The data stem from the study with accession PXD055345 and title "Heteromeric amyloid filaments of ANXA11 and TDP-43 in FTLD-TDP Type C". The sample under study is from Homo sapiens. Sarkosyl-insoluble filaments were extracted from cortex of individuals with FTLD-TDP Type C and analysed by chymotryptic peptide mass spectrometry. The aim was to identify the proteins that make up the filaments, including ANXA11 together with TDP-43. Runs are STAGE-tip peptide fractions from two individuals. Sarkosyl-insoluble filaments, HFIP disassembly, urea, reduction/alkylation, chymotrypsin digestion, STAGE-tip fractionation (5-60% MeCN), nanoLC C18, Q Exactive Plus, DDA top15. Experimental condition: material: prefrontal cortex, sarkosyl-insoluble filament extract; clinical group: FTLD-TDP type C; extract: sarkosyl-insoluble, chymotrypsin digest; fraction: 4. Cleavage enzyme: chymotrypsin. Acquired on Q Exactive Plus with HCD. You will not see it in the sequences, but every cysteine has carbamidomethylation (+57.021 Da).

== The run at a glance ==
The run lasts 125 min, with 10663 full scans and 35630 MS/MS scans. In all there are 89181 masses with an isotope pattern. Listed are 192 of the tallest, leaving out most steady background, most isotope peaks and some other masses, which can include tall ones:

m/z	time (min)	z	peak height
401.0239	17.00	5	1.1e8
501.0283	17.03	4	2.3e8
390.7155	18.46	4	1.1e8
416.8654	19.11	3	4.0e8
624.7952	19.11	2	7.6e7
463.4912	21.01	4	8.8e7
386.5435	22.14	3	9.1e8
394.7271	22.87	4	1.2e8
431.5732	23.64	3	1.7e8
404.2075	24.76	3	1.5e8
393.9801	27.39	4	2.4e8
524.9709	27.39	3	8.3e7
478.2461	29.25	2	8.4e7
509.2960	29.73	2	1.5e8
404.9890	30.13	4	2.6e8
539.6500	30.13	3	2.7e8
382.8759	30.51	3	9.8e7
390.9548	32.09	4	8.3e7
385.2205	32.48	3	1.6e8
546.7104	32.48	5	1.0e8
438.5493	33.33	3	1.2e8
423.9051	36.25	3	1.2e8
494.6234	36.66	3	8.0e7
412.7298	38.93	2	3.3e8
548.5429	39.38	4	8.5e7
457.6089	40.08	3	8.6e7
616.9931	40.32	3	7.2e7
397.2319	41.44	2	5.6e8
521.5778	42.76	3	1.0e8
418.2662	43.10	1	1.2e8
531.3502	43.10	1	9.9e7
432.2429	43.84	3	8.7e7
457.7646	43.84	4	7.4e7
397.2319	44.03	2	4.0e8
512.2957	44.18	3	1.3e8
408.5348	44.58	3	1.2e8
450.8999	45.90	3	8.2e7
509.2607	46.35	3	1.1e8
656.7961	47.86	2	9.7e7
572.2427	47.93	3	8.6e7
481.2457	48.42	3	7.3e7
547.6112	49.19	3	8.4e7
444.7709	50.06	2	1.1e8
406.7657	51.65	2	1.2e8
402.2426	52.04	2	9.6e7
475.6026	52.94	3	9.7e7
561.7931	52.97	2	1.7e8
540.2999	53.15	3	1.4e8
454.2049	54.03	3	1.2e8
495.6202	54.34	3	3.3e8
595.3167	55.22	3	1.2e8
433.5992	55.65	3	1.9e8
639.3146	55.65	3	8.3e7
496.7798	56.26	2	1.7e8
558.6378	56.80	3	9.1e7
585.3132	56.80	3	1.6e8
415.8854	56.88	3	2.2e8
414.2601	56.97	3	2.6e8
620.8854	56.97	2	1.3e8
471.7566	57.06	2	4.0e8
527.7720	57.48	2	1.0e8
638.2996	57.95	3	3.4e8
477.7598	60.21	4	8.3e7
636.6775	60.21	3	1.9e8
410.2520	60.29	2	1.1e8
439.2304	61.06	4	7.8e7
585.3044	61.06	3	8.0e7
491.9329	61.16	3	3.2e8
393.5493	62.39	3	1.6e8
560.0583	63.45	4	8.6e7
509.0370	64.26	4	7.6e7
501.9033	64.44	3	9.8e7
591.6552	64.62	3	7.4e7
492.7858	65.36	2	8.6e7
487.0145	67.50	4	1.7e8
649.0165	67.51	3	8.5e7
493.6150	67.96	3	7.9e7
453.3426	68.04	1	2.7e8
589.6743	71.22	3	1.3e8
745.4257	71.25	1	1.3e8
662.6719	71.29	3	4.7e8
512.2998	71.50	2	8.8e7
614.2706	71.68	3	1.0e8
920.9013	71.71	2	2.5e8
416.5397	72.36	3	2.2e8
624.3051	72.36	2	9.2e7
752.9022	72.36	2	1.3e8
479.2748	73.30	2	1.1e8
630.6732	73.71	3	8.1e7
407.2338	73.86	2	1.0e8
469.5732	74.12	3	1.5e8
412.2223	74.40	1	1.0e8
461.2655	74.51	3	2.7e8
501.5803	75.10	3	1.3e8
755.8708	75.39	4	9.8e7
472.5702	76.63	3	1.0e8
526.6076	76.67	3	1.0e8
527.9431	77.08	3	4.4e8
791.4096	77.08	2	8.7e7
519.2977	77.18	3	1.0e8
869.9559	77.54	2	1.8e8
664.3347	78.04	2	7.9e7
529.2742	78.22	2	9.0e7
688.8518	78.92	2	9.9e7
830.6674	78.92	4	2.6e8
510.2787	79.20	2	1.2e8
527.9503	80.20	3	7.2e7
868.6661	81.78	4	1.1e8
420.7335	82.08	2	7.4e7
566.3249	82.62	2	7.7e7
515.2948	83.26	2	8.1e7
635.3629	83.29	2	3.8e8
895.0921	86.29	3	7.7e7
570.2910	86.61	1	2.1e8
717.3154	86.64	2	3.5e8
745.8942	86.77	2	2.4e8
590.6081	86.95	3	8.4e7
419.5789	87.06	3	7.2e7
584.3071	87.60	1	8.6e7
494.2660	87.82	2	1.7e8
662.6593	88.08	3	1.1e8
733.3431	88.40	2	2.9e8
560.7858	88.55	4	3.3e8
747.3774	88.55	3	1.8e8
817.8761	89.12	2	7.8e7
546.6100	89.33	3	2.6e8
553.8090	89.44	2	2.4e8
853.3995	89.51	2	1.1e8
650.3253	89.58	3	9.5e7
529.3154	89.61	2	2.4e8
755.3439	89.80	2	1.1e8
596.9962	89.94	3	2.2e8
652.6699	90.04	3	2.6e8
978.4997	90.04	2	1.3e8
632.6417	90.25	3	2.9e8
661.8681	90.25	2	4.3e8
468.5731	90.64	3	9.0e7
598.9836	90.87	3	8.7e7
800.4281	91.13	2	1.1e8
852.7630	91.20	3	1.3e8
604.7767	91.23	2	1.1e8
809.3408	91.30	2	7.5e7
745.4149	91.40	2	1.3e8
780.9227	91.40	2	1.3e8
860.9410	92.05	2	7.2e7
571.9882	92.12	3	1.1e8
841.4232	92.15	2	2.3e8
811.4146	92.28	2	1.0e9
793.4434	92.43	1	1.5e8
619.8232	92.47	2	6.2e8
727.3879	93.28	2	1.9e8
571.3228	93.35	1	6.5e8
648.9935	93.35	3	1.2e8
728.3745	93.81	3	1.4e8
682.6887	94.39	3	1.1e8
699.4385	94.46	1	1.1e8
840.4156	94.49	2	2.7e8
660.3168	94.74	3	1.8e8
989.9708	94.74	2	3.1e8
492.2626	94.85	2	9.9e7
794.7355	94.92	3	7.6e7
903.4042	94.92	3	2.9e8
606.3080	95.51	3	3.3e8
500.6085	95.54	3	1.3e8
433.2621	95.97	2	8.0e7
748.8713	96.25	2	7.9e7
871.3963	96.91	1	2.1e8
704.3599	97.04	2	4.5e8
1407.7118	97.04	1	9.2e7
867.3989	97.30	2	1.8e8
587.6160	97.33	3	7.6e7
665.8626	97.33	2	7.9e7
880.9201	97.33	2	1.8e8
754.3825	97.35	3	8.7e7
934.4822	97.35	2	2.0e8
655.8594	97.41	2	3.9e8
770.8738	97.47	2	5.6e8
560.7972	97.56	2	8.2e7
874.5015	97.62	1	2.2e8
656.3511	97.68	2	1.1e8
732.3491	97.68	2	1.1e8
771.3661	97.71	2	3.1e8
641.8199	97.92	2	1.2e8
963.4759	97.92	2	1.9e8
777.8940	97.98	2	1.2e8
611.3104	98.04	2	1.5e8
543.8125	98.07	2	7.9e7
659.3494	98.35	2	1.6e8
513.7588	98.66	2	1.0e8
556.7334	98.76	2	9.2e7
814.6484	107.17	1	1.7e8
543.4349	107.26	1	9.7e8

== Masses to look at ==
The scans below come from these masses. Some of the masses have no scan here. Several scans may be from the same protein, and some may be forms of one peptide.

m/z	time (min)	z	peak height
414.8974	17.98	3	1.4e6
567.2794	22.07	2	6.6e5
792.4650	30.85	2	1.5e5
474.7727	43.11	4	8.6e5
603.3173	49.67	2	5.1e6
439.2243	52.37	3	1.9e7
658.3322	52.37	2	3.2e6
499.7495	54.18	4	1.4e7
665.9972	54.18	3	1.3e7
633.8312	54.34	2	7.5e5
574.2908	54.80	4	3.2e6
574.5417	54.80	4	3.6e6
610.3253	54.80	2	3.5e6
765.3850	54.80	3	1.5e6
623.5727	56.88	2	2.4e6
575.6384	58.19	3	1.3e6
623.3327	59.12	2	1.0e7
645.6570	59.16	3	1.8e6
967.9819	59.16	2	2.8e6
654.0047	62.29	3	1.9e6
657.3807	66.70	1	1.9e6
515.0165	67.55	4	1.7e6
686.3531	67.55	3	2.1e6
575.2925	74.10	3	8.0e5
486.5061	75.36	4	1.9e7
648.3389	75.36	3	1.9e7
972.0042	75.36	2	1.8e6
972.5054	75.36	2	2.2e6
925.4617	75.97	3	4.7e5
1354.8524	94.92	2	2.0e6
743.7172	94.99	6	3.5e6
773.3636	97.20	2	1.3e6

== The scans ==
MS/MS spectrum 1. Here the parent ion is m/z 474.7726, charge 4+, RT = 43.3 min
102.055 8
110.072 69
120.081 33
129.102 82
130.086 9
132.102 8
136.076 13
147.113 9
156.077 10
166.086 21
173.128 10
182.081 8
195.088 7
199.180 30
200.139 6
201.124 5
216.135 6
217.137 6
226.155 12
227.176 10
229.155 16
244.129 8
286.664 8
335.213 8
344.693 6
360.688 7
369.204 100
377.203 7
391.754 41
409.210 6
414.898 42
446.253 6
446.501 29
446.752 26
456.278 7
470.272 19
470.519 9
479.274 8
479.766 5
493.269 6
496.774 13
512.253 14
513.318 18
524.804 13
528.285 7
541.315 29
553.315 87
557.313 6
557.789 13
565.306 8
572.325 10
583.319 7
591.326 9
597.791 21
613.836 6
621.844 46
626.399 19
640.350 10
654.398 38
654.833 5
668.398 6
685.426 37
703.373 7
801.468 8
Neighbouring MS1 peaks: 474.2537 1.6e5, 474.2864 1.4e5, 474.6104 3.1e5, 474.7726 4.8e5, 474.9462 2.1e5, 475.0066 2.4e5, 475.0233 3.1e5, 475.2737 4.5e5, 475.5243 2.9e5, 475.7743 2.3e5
Hits:
1. RAIEALHGHELRPGRAL, confident
Assignments: 102.055: immonium E | 110.072: immonium H | 132.102: y1 | 335.213: y6²⁺ | 391.754: y7²⁺ | 414.898: y11³⁺ | 456.278: y8²⁺ | 470.272: b4 | 470.519: prec-NH3⁴⁺ | 493.269: b9²⁺ | 513.318: y5 | 524.804: y9²⁺ | 541.315: b5 | 553.315: y10²⁺ | 557.789: b10²⁺ | 621.844: y11²⁺ | 626.399: a6 | 654.398: b6

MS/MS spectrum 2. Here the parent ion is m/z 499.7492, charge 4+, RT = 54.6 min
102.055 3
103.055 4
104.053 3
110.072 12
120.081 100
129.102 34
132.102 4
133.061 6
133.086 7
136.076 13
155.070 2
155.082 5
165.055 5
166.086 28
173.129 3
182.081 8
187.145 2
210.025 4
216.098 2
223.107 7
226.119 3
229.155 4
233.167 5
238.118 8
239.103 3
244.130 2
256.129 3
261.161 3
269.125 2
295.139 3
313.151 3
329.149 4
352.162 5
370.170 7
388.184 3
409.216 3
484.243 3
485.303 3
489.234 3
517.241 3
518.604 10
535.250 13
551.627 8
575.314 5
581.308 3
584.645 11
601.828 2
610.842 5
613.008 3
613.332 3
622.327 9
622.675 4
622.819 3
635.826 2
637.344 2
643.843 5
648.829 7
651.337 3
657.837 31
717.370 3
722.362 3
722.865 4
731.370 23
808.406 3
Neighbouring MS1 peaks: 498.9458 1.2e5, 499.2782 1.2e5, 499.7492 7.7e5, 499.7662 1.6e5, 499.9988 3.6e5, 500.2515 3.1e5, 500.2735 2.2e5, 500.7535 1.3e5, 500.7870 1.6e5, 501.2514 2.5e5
Hits:
1. SGDKTKKPGAGDTAFPGTGGF, fairly confident
Assignments: 120.081: immonium F | 155.082: int. PG | 166.086: y1 | 216.098: int. GTG | 223.107: y2 | 226.119: int. PGA | 238.118: int. PGT-H2O | 244.130: int. DK | 256.129: int. PGT | 313.151: int. PGTG | 370.170: b4-H2O | 388.184: b4 | 489.234: b5 | 517.241: y6-H2O | 535.250: y6 | 648.829: b14-H2O²⁺ | 657.837: b14²⁺ | 722.362: b15-H2O²⁺ | 722.865: b15-NH3²⁺ | 731.370: b15²⁺ | 808.406: b17²⁺

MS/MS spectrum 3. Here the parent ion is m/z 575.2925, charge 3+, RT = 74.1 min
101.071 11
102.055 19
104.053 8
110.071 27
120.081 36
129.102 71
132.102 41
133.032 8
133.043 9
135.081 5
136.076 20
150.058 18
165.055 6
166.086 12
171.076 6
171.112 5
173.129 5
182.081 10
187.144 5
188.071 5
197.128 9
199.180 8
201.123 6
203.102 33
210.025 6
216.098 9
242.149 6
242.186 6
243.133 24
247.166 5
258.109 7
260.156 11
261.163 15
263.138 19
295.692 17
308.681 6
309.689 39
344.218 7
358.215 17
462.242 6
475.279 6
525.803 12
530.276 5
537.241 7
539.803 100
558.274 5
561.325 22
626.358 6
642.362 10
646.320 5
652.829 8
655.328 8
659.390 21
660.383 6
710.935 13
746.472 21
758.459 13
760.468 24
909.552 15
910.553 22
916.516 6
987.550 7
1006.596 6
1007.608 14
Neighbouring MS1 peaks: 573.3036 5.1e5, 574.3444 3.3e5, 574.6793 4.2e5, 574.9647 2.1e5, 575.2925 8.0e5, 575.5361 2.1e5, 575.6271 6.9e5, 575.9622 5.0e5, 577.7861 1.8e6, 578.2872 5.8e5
Hits:
1. KIFVGNVSAACTSQEL, fairly confident
Assignments: 101.071: immonium Q | 102.055: immonium E | 120.081: immonium F | 132.102: y1 | 133.043: immonium C(cam) | 242.186: b2 | 243.133: y2-H2O | 642.362: b6-NH3 | 659.390: b6 | 758.459: b7 | 916.516: b9 | 987.550: b10

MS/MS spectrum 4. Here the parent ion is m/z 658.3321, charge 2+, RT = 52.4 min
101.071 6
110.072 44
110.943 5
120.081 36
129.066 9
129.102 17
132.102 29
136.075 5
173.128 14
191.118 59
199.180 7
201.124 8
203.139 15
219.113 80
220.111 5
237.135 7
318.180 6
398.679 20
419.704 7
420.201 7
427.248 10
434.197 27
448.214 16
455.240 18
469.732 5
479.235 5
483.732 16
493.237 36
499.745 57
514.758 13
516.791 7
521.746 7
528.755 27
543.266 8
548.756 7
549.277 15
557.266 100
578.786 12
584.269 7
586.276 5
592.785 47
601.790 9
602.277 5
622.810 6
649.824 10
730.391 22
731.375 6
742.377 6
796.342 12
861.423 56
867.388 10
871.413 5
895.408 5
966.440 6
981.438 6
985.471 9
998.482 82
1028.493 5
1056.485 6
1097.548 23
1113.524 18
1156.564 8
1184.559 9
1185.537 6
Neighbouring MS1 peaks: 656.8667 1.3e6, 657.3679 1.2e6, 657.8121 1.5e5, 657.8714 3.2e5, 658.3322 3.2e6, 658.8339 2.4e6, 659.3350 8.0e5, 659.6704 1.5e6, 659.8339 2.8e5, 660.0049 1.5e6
Hits:
1. AFVHMRENAGAL, confident
Assignments: 101.071: int. AG-CO | 110.072: immonium H | 120.081: immonium F | 129.066: int. AG | 132.102: y1 | 191.118: a2 | 203.139: y2 | 219.113: b2 | 237.135: int. VH | 318.180: b3 | 455.240: b4 | 493.237: b8²⁺ | 499.745: y9²⁺ | 528.755: b9²⁺ | 548.756: b10-NH3²⁺ | 549.277: y10²⁺ | 557.266: b10²⁺ | 584.269: b11-NH3²⁺ | 586.276: b5 | 592.785: b11²⁺ | 622.810: y11²⁺ | 649.824: prec-NH3²⁺ | 730.391: y7 | 742.377: b6 | 861.423: y8 | 871.413: b7 | 985.471: b8 | 998.482: y9 | 1097.548: y10 | 1113.524: b10 | 1156.564: a11 | 1184.559: b11

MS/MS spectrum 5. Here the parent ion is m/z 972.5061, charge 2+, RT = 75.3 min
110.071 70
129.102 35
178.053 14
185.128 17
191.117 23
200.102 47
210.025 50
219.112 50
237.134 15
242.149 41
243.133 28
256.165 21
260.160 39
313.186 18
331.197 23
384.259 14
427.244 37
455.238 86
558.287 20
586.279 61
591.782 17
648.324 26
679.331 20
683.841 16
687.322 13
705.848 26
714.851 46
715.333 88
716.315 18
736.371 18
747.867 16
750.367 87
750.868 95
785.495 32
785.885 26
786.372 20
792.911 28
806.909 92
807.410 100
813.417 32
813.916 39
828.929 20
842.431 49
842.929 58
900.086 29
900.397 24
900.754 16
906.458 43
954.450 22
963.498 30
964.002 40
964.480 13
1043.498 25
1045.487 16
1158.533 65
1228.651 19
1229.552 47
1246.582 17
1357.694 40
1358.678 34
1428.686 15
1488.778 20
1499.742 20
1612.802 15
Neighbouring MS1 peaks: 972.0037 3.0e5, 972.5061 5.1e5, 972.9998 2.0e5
Hits:
1. AFVHMEKEADAKAAIAQL with an M+1 precursor, confident
Assignments: 110.071: immonium H | 185.128: int. AI | 191.117: a2 | 200.102: int. AQ | 219.112: b2 | 237.134: int. VH | 242.149: y2-H2O | 243.133: y2-NH3 | 256.165: int. AAI | 260.160: y2 | 313.186: y3-H2O | 331.197: y3 | 384.259: int. KAAI | 427.244: a4 | 455.238: b4 | 558.287: a5 | 586.279: b5 | 679.331: b12²⁺ | 705.848: b13-H2O²⁺ | 714.851: b13²⁺ | 736.371: y14-NH3²⁺ | 750.367: b14²⁺ | 750.868: b14²⁺ M+1 | 785.495: y8 | 806.909: b15²⁺ | 807.410: b15²⁺ M+1 | 813.417: y15²⁺ | 813.916: y15²⁺ M+1 | 842.431: b16²⁺ | 842.929: b16²⁺ M+1 | 906.458: b17²⁺ | 954.450: b8-H2O | 963.498: prec-NH3²⁺ | 964.002: prec-NH3²⁺ M+1 | 1043.498: b9 | 1158.533: b10 | 1229.552: b11 | 1428.686: b13 | 1488.778: y14 | 1499.742: b14 | 1612.802: b15

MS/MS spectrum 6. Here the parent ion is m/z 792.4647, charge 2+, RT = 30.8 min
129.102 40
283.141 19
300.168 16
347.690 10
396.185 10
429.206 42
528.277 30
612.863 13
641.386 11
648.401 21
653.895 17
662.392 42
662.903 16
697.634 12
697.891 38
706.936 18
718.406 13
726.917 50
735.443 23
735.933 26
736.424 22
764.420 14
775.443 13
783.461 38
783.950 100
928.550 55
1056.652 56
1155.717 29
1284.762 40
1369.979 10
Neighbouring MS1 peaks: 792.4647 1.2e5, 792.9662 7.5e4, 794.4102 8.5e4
Hits:
1. NGKEVKGKRINVEL, confident
Assignments: 283.141: b3-NH3 | 300.168: b3 | 429.206: b4 | 528.277: b5 | 612.863: b11²⁺ | 662.392: b12²⁺ | 706.936: y12²⁺ | 718.406: b13-NH3²⁺ | 726.917: b13²⁺ | 735.443: y13²⁺ | 783.461: prec-H2O²⁺ | 783.950: prec-NH3²⁺ | 928.550: y8 | 1056.652: y9 | 1155.717: y10 | 1284.762: y11

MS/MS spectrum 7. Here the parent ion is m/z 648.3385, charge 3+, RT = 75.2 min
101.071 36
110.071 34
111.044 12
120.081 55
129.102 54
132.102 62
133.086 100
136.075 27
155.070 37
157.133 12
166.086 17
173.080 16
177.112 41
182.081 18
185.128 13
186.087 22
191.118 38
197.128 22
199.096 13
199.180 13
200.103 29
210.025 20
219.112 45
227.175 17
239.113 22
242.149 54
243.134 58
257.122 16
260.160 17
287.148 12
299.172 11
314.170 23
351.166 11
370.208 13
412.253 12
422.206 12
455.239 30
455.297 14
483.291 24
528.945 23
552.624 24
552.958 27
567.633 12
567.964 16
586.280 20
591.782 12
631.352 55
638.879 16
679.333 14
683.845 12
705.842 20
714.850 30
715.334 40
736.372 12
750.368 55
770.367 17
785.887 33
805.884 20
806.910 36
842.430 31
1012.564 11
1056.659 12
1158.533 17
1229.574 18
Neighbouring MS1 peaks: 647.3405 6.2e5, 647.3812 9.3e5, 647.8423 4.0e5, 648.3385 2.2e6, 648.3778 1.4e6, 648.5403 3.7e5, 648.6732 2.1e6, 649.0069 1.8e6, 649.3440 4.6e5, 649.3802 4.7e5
Hits:
1. AFVHMEKEADAKAAIAQL, confident
Assignments: 101.071: immonium Q | 110.071: immonium H | 120.081: immonium F | 132.102: y1 | 157.133: int. AI-CO | 185.128: int. AI | 191.118: a2 | 200.103: int. AQ | 219.112: b2 | 242.149: y2-H2O | 243.134: y2-NH3 | 260.160: y2 | 314.170: y3-NH3 | 455.239: b4 | 586.280: b5 | 679.333: b12²⁺ | 705.842: b13-H2O²⁺ | 714.850: b13²⁺ | 736.372: y14-NH3²⁺ | 750.368: b14²⁺ | 806.910: b15²⁺ | 842.430: b16²⁺ | 1158.533: b10

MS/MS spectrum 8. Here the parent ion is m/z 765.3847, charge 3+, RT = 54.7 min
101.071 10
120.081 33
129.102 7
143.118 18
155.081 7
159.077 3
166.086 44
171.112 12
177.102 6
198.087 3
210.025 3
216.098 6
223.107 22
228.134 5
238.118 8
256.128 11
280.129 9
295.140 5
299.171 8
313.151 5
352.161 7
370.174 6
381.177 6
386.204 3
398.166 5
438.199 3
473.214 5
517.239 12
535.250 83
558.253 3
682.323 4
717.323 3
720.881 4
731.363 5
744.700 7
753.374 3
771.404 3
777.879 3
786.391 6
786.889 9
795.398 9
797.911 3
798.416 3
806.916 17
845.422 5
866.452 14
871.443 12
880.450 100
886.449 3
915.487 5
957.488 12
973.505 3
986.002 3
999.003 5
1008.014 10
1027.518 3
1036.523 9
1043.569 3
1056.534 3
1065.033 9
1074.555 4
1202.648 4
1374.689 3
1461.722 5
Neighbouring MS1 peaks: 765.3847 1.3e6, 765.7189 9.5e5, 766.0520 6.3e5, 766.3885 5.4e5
Compared with scan 2, the neutral mass is about 298.16 Da heavier. Recurring here: that scan's y1, y2 and y6. Moved by the same mass, divided by the ion's charge: scan 2's b14²⁺ to 806.916 (b17²⁺ here), b15²⁺ to 880.450 (b18²⁺ here), b17²⁺ to 957.488 (b20²⁺ here).
Hits:
1. AVQSGDKTKKPGAGDTAFPGTGGF, confident
Assignments: 101.071: immonium Q | 120.081: immonium F | 143.118: a2 | 155.081: int. PG | 159.077: int. GT | 166.086: y1 | 171.112: b2 | 198.087: int. QS-H2O | 216.098: int. QS | 223.107: y2 | 228.134: int. VQ | 238.118: int. PGT-H2O | 256.128: int. PGT | 280.129: y3 | 299.171: b3 | 313.151: int. PGTG | 370.174: int. PGTGG | 381.177: y4 | 386.204: b4 | 398.166: int. PGAGD | 438.199: y5 | 517.239: y6-H2O | 535.250: y6 | 558.253: b6 | 682.323: y7 | 720.881: b15²⁺ | 771.404: b16²⁺ | 797.911: b17-H2O²⁺ | 798.416: b17-H2O²⁺ M+1 | 806.916: b17²⁺ | 871.443: b18-H2O²⁺ | 880.450: b18²⁺ | 915.487: b9 | 957.488: b20²⁺ | 999.003: b21-H2O²⁺ | 1008.014: b21²⁺ | 1027.518: b22-H2O²⁺ | 1036.523: b22²⁺ | 1065.033: b23²⁺

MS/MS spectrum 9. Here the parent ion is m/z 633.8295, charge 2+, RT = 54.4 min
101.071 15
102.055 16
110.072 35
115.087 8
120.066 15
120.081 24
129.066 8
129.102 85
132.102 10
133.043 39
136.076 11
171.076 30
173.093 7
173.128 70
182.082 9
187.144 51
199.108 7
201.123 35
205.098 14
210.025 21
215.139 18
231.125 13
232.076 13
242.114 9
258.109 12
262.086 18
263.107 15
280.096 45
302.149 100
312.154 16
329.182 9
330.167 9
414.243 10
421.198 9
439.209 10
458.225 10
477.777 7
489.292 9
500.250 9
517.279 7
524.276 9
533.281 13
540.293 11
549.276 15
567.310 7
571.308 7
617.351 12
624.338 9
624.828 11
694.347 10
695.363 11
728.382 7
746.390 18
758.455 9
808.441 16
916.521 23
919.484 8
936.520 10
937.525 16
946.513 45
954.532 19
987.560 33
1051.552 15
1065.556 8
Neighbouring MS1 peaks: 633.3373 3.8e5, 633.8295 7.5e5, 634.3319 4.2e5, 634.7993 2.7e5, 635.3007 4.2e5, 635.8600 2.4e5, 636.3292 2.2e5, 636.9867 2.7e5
Compared with scan 3, this peptide measures about 457.21 Da lighter. The peaks in common include scan 3's b7, b9 and b10.
Hits:
1. KIFVGNVSAACT, fairly confident
Assignments: 102.055: y1-H2O | 120.066: y1 | 120.081: immonium F | 133.043: immonium C(cam) | 262.086: y2-H2O | 280.096: y2 | 414.243: b8-H2O²⁺ | 624.828: prec-H2O²⁺ | 758.455: b7 | 916.521: b9 | 987.560: b10

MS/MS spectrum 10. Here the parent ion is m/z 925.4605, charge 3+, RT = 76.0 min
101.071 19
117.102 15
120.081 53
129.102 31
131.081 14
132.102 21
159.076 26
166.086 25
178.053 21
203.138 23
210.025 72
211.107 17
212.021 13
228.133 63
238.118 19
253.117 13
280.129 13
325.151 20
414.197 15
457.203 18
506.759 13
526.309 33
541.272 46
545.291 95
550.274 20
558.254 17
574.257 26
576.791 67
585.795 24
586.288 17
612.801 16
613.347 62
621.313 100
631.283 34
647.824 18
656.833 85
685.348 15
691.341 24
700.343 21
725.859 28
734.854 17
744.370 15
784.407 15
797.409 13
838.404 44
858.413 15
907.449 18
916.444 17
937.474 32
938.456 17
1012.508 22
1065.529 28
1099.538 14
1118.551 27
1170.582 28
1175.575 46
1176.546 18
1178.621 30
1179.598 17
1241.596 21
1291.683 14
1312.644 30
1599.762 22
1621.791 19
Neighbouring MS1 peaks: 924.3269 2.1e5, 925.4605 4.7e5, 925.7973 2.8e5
Hits:
1. RGQLASPSSQSAAASSLGPYGGAQPSASAL, fairly confident
Assignments: 101.071: immonium Q | 131.081: int. AS-CO | 132.102: y1 | 159.076: int. AS | 203.138: y2 | 414.197: int. PSASA | 506.759: b10²⁺ | 526.309: b5 | 541.272: b11-H2O²⁺ | 545.291: y6 | 550.274: b11²⁺ | 558.254: int. PSSQSA | 574.257: int. PYGGAQ | 576.791: b12-H2O²⁺ | 585.795: b12²⁺ | 612.801: b13-NH3²⁺ | 613.347: b6 | 621.313: b13²⁺ | 647.824: b14-H2O²⁺ | 656.833: b14²⁺ | 691.341: b15-H2O²⁺ | 700.343: b15²⁺ | 734.854: b16-H2O²⁺ | 1012.508: b10 | 1099.538: b11 | 1118.551: y12 | 1170.582: b12 | 1175.575: y13 | 1312.644: b14

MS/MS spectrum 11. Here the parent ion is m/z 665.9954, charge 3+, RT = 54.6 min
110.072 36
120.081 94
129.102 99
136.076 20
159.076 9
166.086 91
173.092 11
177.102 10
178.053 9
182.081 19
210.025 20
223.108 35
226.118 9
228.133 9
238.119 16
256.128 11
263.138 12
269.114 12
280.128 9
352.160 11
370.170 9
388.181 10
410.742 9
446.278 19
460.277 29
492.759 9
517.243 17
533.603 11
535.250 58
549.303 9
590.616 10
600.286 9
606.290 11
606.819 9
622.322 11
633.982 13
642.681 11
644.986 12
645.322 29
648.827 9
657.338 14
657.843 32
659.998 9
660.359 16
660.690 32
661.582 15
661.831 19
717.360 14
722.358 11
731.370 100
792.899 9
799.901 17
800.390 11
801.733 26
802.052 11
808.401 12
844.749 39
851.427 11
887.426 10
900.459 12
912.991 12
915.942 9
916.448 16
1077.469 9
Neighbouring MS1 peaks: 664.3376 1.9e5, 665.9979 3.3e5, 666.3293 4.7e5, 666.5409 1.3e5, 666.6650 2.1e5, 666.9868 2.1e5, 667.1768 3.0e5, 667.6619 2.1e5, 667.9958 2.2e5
Same neutral mass as scan 2, in a different charge state and at about the same time. Recurring here: scan 2's b4, b14²⁺, b15²⁺, b17²⁺, y1, y2 and y6.
Hits:
1. SGDKTKKPGAGDTAFPGTGGF, fairly confident
Assignments: 120.081: immonium F | 159.076: int. GT | 166.086: y1 | 173.092: int. TA | 223.108: y2 | 226.118: int. PGA | 238.119: int. PGT-H2O | 256.128: int. PGT | 280.128: y3 | 370.170: b4-H2O | 388.181: b4 | 517.243: y6-H2O | 535.250: y6 | 622.322: b13²⁺ | 648.827: b14-H2O²⁺ | 657.843: b14²⁺ | 659.998: prec-H2O³⁺ | 722.358: b15-H2O²⁺ | 731.370: b15²⁺ | 799.901: b17-NH3²⁺ | 808.401: b17²⁺ | 887.426: b19²⁺ | 915.942: b20²⁺ | 916.448: b20²⁺ M+1

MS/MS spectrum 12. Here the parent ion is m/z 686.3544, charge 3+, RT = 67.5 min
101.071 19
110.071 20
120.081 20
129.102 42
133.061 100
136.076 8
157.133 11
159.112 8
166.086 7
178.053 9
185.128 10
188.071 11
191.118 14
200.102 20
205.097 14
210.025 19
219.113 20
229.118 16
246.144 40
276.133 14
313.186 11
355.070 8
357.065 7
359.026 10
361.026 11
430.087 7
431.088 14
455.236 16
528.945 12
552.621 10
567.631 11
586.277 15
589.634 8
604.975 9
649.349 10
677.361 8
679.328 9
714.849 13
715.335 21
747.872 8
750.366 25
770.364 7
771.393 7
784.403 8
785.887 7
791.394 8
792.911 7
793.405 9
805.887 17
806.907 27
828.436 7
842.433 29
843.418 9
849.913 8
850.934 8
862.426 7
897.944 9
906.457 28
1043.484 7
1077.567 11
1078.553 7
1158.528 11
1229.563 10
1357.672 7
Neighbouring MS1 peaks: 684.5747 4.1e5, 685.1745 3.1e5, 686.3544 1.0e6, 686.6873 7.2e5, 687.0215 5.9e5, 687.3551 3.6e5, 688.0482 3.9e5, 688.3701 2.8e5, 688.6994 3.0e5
Compared with scan 7, this peptide measures about 114.05 Da heavier. Recurring here: scan 7's b4, b5, b10, b12²⁺, b13²⁺, b14²⁺, b15²⁺ and b16²⁺. Moved by the same mass: that scan's y1 to 246.144 (y2 here).
Hits:
1. AFVHMEKEADAKAAIAQLN, confident
Assignments: 101.071: immonium Q | 110.071: immonium H | 120.081: immonium F | 133.061: y1 | 157.133: int. AI-CO | 185.128: int. AI | 191.118: a2 | 200.102: int. AQ | 219.113: b2 | 229.118: y2-NH3 | 246.144: y2 | 313.186: int. IAQ | 455.236: b4 | 586.277: b5 | 679.328: b12²⁺ | 714.849: b13²⁺ | 715.335: b6 | 750.366: b14²⁺ | 792.911: y15-H2O²⁺ | 793.405: y15-NH3²⁺ | 806.907: b15²⁺ | 842.433: b16²⁺ | 843.418: b7 | 897.944: b17-NH3²⁺ | 906.457: b17²⁺ | 1043.484: b9 | 1158.528: b10 | 1229.563: b11 | 1357.672: b12

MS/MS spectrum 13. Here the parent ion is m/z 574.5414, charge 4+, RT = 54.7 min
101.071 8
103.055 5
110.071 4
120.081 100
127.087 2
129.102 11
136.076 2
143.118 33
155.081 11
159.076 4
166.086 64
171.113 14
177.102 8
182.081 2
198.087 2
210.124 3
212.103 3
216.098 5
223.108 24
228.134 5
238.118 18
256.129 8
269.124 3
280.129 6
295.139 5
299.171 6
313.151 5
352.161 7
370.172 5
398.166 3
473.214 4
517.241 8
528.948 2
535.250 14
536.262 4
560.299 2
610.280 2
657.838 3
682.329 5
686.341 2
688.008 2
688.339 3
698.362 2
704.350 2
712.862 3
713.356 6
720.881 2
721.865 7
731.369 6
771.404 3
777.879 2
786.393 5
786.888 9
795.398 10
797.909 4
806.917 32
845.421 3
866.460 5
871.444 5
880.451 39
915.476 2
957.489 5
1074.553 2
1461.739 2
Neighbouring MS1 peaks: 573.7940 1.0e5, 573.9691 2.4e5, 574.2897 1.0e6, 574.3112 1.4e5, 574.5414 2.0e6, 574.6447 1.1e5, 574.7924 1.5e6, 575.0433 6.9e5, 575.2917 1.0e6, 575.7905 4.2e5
Hits:
1. AVQSGDKTKKPGAGDTAFPGTGGF with an M+1 precursor, confident
Assignments: 101.071: immonium Q | 120.081: immonium F | 127.087: int. PG-CO | 143.118: a2 | 155.081: int. PG | 159.076: int. GT | 166.086: y1 | 171.113: b2 | 198.087: int. QS-H2O | 216.098: int. QS | 223.108: y2 | 228.134: int. VQ | 238.118: int. PGT-H2O | 256.129: int. PGT | 280.129: y3 | 299.171: b3 | 313.151: int. PGTG | 370.172: int. PGTGG | 398.166: int. PGAGD | 517.241: y6-H2O | 535.250: y6 | 686.341: b7 | 720.881: b15²⁺ | 771.404: b16²⁺ | 797.909: b17-H2O²⁺ | 806.917: b17²⁺ | 871.444: b18-H2O²⁺ | 880.451: b18²⁺ | 957.489: b20²⁺

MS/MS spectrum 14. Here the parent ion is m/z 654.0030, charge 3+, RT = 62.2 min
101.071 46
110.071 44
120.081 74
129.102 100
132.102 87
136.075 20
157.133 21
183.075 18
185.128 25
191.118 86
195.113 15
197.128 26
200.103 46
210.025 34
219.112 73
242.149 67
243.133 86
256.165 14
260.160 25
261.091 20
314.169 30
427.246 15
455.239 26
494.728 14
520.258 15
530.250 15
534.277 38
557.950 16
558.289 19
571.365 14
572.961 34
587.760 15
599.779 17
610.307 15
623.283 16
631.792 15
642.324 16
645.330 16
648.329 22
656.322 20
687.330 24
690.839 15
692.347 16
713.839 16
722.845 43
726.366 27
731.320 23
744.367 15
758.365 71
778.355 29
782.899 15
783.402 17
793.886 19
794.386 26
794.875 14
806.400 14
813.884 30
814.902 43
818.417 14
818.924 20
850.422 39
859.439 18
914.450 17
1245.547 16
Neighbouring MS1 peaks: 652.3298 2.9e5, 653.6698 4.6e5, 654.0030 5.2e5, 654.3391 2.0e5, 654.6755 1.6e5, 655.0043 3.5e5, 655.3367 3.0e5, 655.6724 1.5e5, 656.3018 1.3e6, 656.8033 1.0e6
Hits:
1. AFVHM(+15.99)EKEADAKAAIAQL with an M+1 precursor, confident
Assignments: 101.071: immonium Q | 110.071: immonium H | 120.081: immonium F | 132.102: y1 | 157.133: int. AI-CO | 185.128: int. AI | 191.118: a2 | 200.103: int. AQ | 219.112: b2 | 242.149: y2-H2O | 243.133: y2-NH3 | 256.165: int. AAI | 260.160: y2 | 314.169: y3-NH3 | 427.246: a4 | 455.239: b4 | 494.728: b8²⁺ | 530.250: b9²⁺ | 587.760: b10²⁺ | 623.283: b11²⁺ | 687.330: b12²⁺ | 713.839: b13-H2O²⁺ | 722.845: b13²⁺ | 731.320: b6 | 744.367: y14-NH3²⁺ | 758.365: b14²⁺ | 806.400: b15-NH3²⁺ | 814.902: b15²⁺ | 850.422: b16²⁺ | 914.450: b17²⁺ | 1245.547: b11

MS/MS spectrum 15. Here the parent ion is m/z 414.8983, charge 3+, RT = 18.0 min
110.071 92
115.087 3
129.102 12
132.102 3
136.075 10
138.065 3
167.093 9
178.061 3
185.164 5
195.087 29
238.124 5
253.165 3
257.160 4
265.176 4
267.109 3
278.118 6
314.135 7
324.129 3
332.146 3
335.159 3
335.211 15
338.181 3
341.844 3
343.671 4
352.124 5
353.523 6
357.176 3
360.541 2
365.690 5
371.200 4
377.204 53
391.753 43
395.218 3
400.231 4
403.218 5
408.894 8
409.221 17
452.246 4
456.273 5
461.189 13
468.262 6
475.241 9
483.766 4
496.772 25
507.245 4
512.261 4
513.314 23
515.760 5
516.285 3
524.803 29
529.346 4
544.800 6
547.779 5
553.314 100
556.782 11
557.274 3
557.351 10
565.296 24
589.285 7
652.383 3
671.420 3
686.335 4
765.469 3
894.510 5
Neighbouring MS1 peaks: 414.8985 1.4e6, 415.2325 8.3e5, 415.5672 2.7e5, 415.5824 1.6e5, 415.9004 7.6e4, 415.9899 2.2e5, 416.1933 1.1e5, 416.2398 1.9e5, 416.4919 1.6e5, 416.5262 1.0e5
Relative to scan 1, this peptide measures about 653.39 Da lighter. Recurring here: that scan's y1, y5, y6²⁺, y7²⁺, y8²⁺, y9²⁺ and y10²⁺.
Hits:
1. HGHELRPGRAL, confident
Assignments: 110.071: immonium H | 132.102: y1 | 167.093: a2 | 195.087: b2 | 257.160: y5²⁺ | 267.109: int. HE | 314.135: b3-H2O | 324.129: int. GHE | 332.146: b3 | 335.211: y6²⁺ | 357.176: b6-NH3²⁺ | 365.690: b6²⁺ | 391.753: y7²⁺ | 408.894: prec-H2O³⁺ | 409.221: prec-NH3³⁺ | 456.273: y8²⁺ | 461.189: b4 | 512.261: b9-NH3²⁺ | 513.314: y5 | 516.285: y9-NH3²⁺ | 524.803: y9²⁺ | 544.800: y10-NH3²⁺ | 547.779: b10-NH3²⁺ | 553.314: y10²⁺ | 652.383: y6-NH3 | 765.469: y7-NH3 | 894.510: y8-NH3

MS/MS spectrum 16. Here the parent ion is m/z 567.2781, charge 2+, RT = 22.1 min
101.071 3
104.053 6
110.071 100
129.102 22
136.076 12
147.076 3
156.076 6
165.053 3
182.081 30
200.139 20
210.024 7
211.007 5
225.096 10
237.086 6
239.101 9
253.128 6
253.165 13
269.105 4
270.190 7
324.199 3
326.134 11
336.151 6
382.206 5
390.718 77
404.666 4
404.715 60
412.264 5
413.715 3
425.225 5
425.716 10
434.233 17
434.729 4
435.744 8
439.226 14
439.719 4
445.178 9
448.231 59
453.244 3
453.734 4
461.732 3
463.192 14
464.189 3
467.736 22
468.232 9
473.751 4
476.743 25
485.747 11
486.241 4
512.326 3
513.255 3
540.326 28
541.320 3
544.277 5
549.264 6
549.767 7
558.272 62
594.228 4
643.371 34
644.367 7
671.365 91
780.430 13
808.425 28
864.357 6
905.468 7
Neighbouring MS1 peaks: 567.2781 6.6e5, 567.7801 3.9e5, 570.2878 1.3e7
Hits:
1. LRAAQMHSGY, confident
Assignments: 101.071: immonium Q | 104.053: immonium M | 110.071: immonium H | 136.076: immonium Y | 182.081: y1 | 225.096: int. HS | 239.101: y2 | 253.165: b2-NH3 | 269.105: int. MH | 270.190: b2 | 324.199: b3-NH3 | 326.134: y3 | 404.715: b7²⁺ | 412.264: b4 | 439.226: b8-H2O²⁺ | 439.719: b8-NH3²⁺ | 445.178: y4-H2O | 448.231: b8²⁺ | 463.192: y4 | 467.736: b9-H2O²⁺ | 468.232: b9-NH3²⁺ | 476.743: b9²⁺ | 512.326: a5 | 540.326: b5 | 558.272: prec-H2O²⁺ | 594.228: y5 | 643.371: a6 | 671.365: b6 | 780.430: a7 | 808.425: b7 | 864.357: y8

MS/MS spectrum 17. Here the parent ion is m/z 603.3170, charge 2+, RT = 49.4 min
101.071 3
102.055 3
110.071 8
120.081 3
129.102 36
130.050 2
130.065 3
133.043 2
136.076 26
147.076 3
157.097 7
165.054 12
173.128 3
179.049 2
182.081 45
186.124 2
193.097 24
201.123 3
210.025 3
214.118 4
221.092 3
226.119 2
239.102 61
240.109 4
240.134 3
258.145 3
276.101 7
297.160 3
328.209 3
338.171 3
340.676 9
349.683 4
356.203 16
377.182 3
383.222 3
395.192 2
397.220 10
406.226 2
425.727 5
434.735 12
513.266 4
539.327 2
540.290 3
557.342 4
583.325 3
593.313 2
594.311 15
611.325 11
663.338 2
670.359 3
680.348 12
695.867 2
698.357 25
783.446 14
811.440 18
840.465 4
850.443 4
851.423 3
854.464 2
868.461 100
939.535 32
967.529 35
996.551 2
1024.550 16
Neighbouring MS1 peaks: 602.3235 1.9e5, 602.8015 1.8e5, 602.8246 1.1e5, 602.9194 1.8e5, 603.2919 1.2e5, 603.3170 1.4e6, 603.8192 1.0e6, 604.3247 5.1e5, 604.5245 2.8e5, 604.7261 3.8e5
Hits:
1. RAQPSASLGVGY, confident
Assignments: 101.071: immonium Q | 129.102: int. GV-CO | 136.076: immonium Y | 157.097: int. GV | 173.128: int. SL-CO | 182.081: y1 | 201.123: int. SL | 214.118: int. GVG | 221.092: y2-H2O | 226.119: int. QP | 239.102: y2 | 240.134: int. SLG-H2O | 258.145: int. SLG | 297.160: b6-H2O²⁺ | 328.209: a3 | 338.171: y3 | 340.676: b7-H2O²⁺ | 349.683: b7²⁺ | 356.203: b3 | 377.182: y4-H2O | 395.192: y4 | 397.220: b8-H2O²⁺ | 406.226: b8²⁺ | 425.727: b9-H2O²⁺ | 434.735: b9²⁺ | 513.266: int. PSASLG | 540.290: b5 | 593.313: b6-H2O | 594.311: prec-H2O²⁺ | 611.325: b6 | 670.359: a7 | 680.348: b7-H2O | 698.357: b7 | 783.446: a8 | 811.440: b8 | 840.465: a9 | 868.461: b9 | 939.535: a10 | 967.529: b10 | 996.551: a11 | 1024.550: b11

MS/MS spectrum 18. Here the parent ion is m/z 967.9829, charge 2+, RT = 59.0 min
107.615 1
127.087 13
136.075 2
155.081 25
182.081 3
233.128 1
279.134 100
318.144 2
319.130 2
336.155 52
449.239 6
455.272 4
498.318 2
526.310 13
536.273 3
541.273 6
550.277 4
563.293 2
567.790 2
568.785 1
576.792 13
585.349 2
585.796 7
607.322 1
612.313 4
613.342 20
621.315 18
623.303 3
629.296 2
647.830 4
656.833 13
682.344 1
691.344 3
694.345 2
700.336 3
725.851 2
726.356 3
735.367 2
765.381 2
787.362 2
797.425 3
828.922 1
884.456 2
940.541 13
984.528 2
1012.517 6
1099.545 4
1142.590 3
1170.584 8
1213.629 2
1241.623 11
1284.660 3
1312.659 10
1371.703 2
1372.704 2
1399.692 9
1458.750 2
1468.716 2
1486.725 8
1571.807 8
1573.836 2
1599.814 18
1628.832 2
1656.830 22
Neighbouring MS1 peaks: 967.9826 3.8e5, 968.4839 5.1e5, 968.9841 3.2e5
Against scan 10, the neutral mass is about 839.41 Da lighter. Shared peaks include scan 10's b10, b11, b11²⁺, b12, b12²⁺, b13²⁺, b14 and b14²⁺. Shifted by that mass: scan 10's y12 to 279.134 (y2 here).
Hits:
1. RGQLASPSSQSAAASSLGPY, confident
Assignments: 127.087: int. GP-CO | 136.075: immonium Y | 155.081: int. GP | 182.081: y1 | 279.134: y2 | 318.144: y3-H2O | 336.155: y3 | 449.239: y4 | 455.272: b4 | 498.318: a5 | 526.310: b5 | 536.273: y5 | 541.273: b11-H2O²⁺ | 550.277: b11²⁺ | 576.792: b12-H2O²⁺ | 585.349: a6 | 585.796: b12²⁺ | 612.313: b13-H2O²⁺ | 613.342: b6 | 621.315: b13²⁺ | 623.303: y6 | 647.830: b14-H2O²⁺ | 656.833: b14²⁺ | 691.344: b15-H2O²⁺ | 694.345: y7 | 765.381: y8 | 797.425: b8 | 828.922: b18²⁺ | 884.456: b9 | 984.528: a10 | 1012.517: b10 | 1099.545: b11 | 1142.590: a12 | 1170.584: b12 | 1213.629: a13 | 1241.623: b13 | 1284.660: a14 | 1312.659: b14 | 1371.703: a15 | 1372.704: a15 M+1 | 1399.692: b15 | 1468.716: b16-H2O | 1486.725: b16 | 1571.807: a17 | 1599.814: b17 | 1628.832: a18 | 1656.830: b18

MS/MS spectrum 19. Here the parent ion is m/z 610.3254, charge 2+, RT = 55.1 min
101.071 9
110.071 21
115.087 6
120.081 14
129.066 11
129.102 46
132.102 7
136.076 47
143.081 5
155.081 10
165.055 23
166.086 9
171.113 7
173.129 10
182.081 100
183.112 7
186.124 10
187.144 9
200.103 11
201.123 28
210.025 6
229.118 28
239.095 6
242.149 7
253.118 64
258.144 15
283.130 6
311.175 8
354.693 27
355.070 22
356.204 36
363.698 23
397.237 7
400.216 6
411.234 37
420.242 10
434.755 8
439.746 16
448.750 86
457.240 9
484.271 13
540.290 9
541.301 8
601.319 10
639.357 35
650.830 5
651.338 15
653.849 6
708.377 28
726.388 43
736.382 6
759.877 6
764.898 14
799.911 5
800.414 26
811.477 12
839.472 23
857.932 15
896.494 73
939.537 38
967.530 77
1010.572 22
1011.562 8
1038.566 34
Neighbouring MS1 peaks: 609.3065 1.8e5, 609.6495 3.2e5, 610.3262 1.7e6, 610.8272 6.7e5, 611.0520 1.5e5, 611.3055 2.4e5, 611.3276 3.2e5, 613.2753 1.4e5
Hits:
1. RAQPSVSLGAAY, confident
Assignments: 101.071: immonium Q | 115.087: int. AA-CO | 129.066: int. GA | 136.076: immonium Y | 143.081: int. AA | 171.113: int. LG | 173.129: int. SL-CO | 182.081: y1 | 183.112: int. SL-H2O | 200.103: int. AQ | 201.123: int. SL | 242.149: int. LGA | 253.118: y2 | 258.144: int. SLG | 311.175: b6-H2O²⁺ | 354.693: b7-H2O²⁺ | 356.204: b3 | 363.698: b7²⁺ | 411.234: b8-H2O²⁺ | 420.242: b8²⁺ | 439.746: b9-H2O²⁺ | 448.750: b9²⁺ | 484.271: b10²⁺ | 540.290: b5 | 541.301: int. PSVSLG | 601.319: prec-H2O²⁺ | 639.357: b6 | 708.377: b7-H2O | 726.388: b7 | 811.477: a8 | 839.472: b8 | 896.494: b9 | 939.537: a10 | 967.530: b10 | 1010.572: a11 | 1038.566: b11

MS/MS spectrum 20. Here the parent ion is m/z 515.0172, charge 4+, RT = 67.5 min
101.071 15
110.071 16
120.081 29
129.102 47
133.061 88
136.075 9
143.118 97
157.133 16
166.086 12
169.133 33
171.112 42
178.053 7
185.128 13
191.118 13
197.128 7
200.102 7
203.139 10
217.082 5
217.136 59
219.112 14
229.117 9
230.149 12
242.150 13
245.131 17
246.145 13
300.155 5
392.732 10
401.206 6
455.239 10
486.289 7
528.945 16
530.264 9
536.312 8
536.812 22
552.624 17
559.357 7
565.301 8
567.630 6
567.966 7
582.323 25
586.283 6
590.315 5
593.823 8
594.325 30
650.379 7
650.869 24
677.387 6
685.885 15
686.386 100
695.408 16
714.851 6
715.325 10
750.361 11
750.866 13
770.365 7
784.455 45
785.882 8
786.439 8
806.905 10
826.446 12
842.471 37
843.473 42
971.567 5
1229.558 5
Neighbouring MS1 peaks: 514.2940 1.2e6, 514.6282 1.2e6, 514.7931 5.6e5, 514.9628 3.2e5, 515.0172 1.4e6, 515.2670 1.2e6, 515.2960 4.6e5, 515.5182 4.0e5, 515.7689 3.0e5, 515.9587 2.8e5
Same neutral mass as scan 12, at another charge and at about the same time. Recurring here: that scan's b5, b6, b11, b13²⁺, b14²⁺, b15²⁺, y1 and y2.
Hits:
1. AFVHMEKEADAKAAIAQLN, confident
Assignments: 101.071: immonium Q | 110.071: immonium H | 120.081: immonium F | 133.061: y1 | 191.118: a2 | 219.112: b2 | 229.117: y2-NH3 | 246.145: y2 | 455.239: b4 | 586.283: b5 | 714.851: b13²⁺ | 715.325: b6 | 750.361: b14²⁺ | 750.866: b14²⁺ M+1 | 806.905: b15²⁺ | 1229.558: b11

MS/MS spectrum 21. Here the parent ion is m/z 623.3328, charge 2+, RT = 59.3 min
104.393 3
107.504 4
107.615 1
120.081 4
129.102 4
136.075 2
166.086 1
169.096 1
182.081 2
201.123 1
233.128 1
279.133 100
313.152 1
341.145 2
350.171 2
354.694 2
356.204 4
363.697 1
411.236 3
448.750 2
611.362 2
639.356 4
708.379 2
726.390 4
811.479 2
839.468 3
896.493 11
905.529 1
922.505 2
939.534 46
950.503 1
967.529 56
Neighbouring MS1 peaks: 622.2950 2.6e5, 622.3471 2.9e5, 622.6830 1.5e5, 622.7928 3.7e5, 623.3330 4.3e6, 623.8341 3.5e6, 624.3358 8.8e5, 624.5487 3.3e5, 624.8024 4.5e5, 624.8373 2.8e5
Hits:
1. RAQPSVSLGAPY, confident
Assignments: 136.075: immonium Y | 169.096: int. AP | 182.081: y1 | 201.123: int. SL | 279.133: y2 | 313.152: int. QPS | 350.171: y3 | 354.694: b7-H2O²⁺ | 356.204: b3 | 363.697: b7²⁺ | 411.236: b8-H2O²⁺ | 448.750: b9²⁺ | 611.362: a6 | 639.356: b6 | 708.379: b7-H2O | 726.390: b7 | 811.479: a8 | 839.468: b8 | 896.493: b9 | 939.534: a10 | 950.503: b10-NH3 | 967.529: b10

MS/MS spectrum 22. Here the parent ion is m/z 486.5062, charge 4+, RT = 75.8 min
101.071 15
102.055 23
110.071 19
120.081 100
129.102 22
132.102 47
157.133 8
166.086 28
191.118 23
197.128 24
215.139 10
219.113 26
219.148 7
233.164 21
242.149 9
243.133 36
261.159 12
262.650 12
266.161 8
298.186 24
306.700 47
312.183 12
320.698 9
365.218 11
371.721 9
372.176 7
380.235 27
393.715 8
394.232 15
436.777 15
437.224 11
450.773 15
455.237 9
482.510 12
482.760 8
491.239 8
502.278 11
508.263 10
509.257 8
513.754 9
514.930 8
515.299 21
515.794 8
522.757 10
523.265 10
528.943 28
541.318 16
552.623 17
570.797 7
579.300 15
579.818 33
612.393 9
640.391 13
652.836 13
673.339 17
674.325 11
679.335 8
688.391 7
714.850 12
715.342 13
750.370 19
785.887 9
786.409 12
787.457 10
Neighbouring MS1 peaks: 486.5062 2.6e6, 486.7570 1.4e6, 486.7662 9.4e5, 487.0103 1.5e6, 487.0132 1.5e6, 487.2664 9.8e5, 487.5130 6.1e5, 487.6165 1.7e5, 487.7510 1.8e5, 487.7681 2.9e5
Same neutral mass as scan 7, at another charge. Recurring here: that scan's b2, b4, b12²⁺, b13²⁺, b14²⁺ and y1.
Hits:
1. AFVHMEKEADAKAAIAQL, fairly confident
Assignments: 101.071: immonium Q | 102.055: immonium E | 110.071: immonium H | 120.081: immonium F | 132.102: y1 | 191.118: a2 | 219.113: b2 | 242.149: y2-H2O | 243.133: y2-NH3 | 455.237: b4 | 679.335: b12²⁺ | 714.850: b13²⁺ | 750.370: b14²⁺

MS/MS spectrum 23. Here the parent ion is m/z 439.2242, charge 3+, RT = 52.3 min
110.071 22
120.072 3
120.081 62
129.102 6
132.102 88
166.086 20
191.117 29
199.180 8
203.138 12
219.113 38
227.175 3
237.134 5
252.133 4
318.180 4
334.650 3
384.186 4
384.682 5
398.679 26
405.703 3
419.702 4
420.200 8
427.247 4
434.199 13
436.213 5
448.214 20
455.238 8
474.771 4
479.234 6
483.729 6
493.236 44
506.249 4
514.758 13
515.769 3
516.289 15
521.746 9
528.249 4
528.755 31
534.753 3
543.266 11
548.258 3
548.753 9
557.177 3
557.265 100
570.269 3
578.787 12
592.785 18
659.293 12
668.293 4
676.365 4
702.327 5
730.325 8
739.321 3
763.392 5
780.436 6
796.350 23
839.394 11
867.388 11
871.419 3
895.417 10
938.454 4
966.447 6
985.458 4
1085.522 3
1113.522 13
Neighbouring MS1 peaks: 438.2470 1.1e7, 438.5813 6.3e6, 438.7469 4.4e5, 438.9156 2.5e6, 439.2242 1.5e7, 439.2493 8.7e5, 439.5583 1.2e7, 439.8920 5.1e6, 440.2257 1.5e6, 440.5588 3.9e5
The same neutral mass as scan 4, in a different charge state and at about the same time. The peaks in common include that scan's b8, b8²⁺, b9²⁺, b10, b10²⁺, b11²⁺, y1 and y2.
Hits:
1. AFVHMRENAGAL, confident
Assignments: 110.071: immonium H | 120.081: immonium F | 132.102: y1 | 191.117: a2 | 203.138: y2 | 219.113: b2 | 237.134: int. VH | 318.180: b3 | 427.247: a4 | 436.213: b7²⁺ | 455.238: b4 | 493.236: b8²⁺ | 528.755: b9²⁺ | 548.258: b10-H2O²⁺ | 548.753: b10-NH3²⁺ | 557.265: b10²⁺ | 592.785: b11²⁺ | 871.419: b7 | 985.458: b8 | 1085.522: a10 | 1113.522: b10

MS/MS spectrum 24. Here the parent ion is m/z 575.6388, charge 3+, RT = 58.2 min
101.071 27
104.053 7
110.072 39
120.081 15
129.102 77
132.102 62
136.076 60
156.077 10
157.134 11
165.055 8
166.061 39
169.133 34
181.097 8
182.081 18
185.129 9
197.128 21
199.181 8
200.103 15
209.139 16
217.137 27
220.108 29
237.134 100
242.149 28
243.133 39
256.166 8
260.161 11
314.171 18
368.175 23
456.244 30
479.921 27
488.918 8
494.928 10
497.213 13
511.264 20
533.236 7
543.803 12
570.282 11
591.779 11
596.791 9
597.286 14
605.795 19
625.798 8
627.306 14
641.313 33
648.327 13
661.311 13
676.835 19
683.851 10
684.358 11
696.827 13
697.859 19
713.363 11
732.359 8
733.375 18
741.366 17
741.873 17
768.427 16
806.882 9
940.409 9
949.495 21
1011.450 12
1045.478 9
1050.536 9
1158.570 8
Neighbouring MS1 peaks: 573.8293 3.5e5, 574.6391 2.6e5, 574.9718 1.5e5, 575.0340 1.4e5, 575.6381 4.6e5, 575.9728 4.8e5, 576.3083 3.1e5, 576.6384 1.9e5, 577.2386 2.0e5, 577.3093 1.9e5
Compared with scan 7, this peptide measures about 218.10 Da lighter. Recurring here: scan 7's y1 and y2. Moved by the same mass, divided by the ion's charge: that scan's b4 to 237.134 (b2 here), b5 to 368.175 (b3 here), b12²⁺ to 570.282 (b10²⁺ here), b13²⁺ to 605.795 (b11²⁺ here), b14²⁺ to 641.313 (b12²⁺ here).
Hits:
1. VHMEKEADAKAAIAQL, confident
Assignments: 101.071: immonium Q | 104.053: immonium M | 110.072: immonium H | 132.102: y1 | 209.139: a2 | 237.134: b2 | 242.149: y2-H2O | 243.133: y2-NH3 | 256.166: int. AAI | 260.161: y2 | 314.171: y3-NH3 | 368.175: b3 | 497.213: b4 | 570.282: b10²⁺ | 596.791: b11-H2O²⁺ | 597.286: b11-NH3²⁺ | 605.795: b11²⁺ | 641.313: b12²⁺ | 697.859: b13²⁺ | 733.375: b14²⁺ | 940.409: b8 | 1011.450: b9

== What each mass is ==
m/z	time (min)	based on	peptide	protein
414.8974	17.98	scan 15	HGHELRPGRAL	RBM14
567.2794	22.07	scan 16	LRAAQMHSGY	RBM14
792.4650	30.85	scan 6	NGKEVKGKRINVEL	RBM14
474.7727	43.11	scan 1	RAIEALHGHELRPGRAL	RBM14
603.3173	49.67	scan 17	RAQPSASLGVGY	RBM14
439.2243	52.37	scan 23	AFVHMRENAGAL	RBM14
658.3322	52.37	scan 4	AFVHMRENAGAL	RBM14
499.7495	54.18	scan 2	SGDKTKKPGAGDTAFPGTGGF	RBM14
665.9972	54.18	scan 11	SGDKTKKPGAGDTAFPGTGGF	RBM14
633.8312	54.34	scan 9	KIFVGNVSAACT	RBM14
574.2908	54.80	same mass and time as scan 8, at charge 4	AVQSGDKTKKPGAGDTAFPGTGGF	RBM14
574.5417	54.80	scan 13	AVQSGDKTKKPGAGDTAFPGTGGF with an M+1 precursor	RBM14
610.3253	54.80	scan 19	RAQPSVSLGAAY	RBM14
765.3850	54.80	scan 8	AVQSGDKTKKPGAGDTAFPGTGGF	RBM14
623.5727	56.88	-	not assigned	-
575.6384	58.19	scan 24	VHMEKEADAKAAIAQL	RBM14
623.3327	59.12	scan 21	RAQPSVSLGAPY	RBM14
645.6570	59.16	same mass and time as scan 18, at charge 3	RGQLASPSSQSAAASSLGPY	RBM14
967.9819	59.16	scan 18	RGQLASPSSQSAAASSLGPY	RBM14
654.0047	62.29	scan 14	AFVHM(+15.99)EKEADAKAAIAQL with an M+1 precursor	RBM14
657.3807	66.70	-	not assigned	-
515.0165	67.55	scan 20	AFVHMEKEADAKAAIAQLN	RBM14
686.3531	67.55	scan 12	AFVHMEKEADAKAAIAQLN	RBM14
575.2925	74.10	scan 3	KIFVGNVSAACTSQEL	RBM14
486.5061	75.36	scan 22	AFVHMEKEADAKAAIAQL	RBM14
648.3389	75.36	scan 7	AFVHMEKEADAKAAIAQL	RBM14
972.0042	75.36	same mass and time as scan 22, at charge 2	AFVHMEKEADAKAAIAQL	RBM14
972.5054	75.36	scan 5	AFVHMEKEADAKAAIAQL with an M+1 precursor	RBM14
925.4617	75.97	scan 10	RGQLASPSSQSAAASSLGPYGGAQPSASAL	RBM14
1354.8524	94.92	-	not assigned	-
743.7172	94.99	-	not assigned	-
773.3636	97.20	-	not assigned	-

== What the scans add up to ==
- Scans 1, 2, 3, 4, 5, 6, 7, 8, 9, 10, 11, 12, 13, 14, 15, 16, 17, 18, 19, 20, 21, 22, 23 and 24: 17 peptides of RNA-binding protein 14 (RBM14, Q96PK6). These scans cover residues 38-66, 80-95, 115-146, 158-181, 238-261, 274-315 and 656-665 of its 669 residues.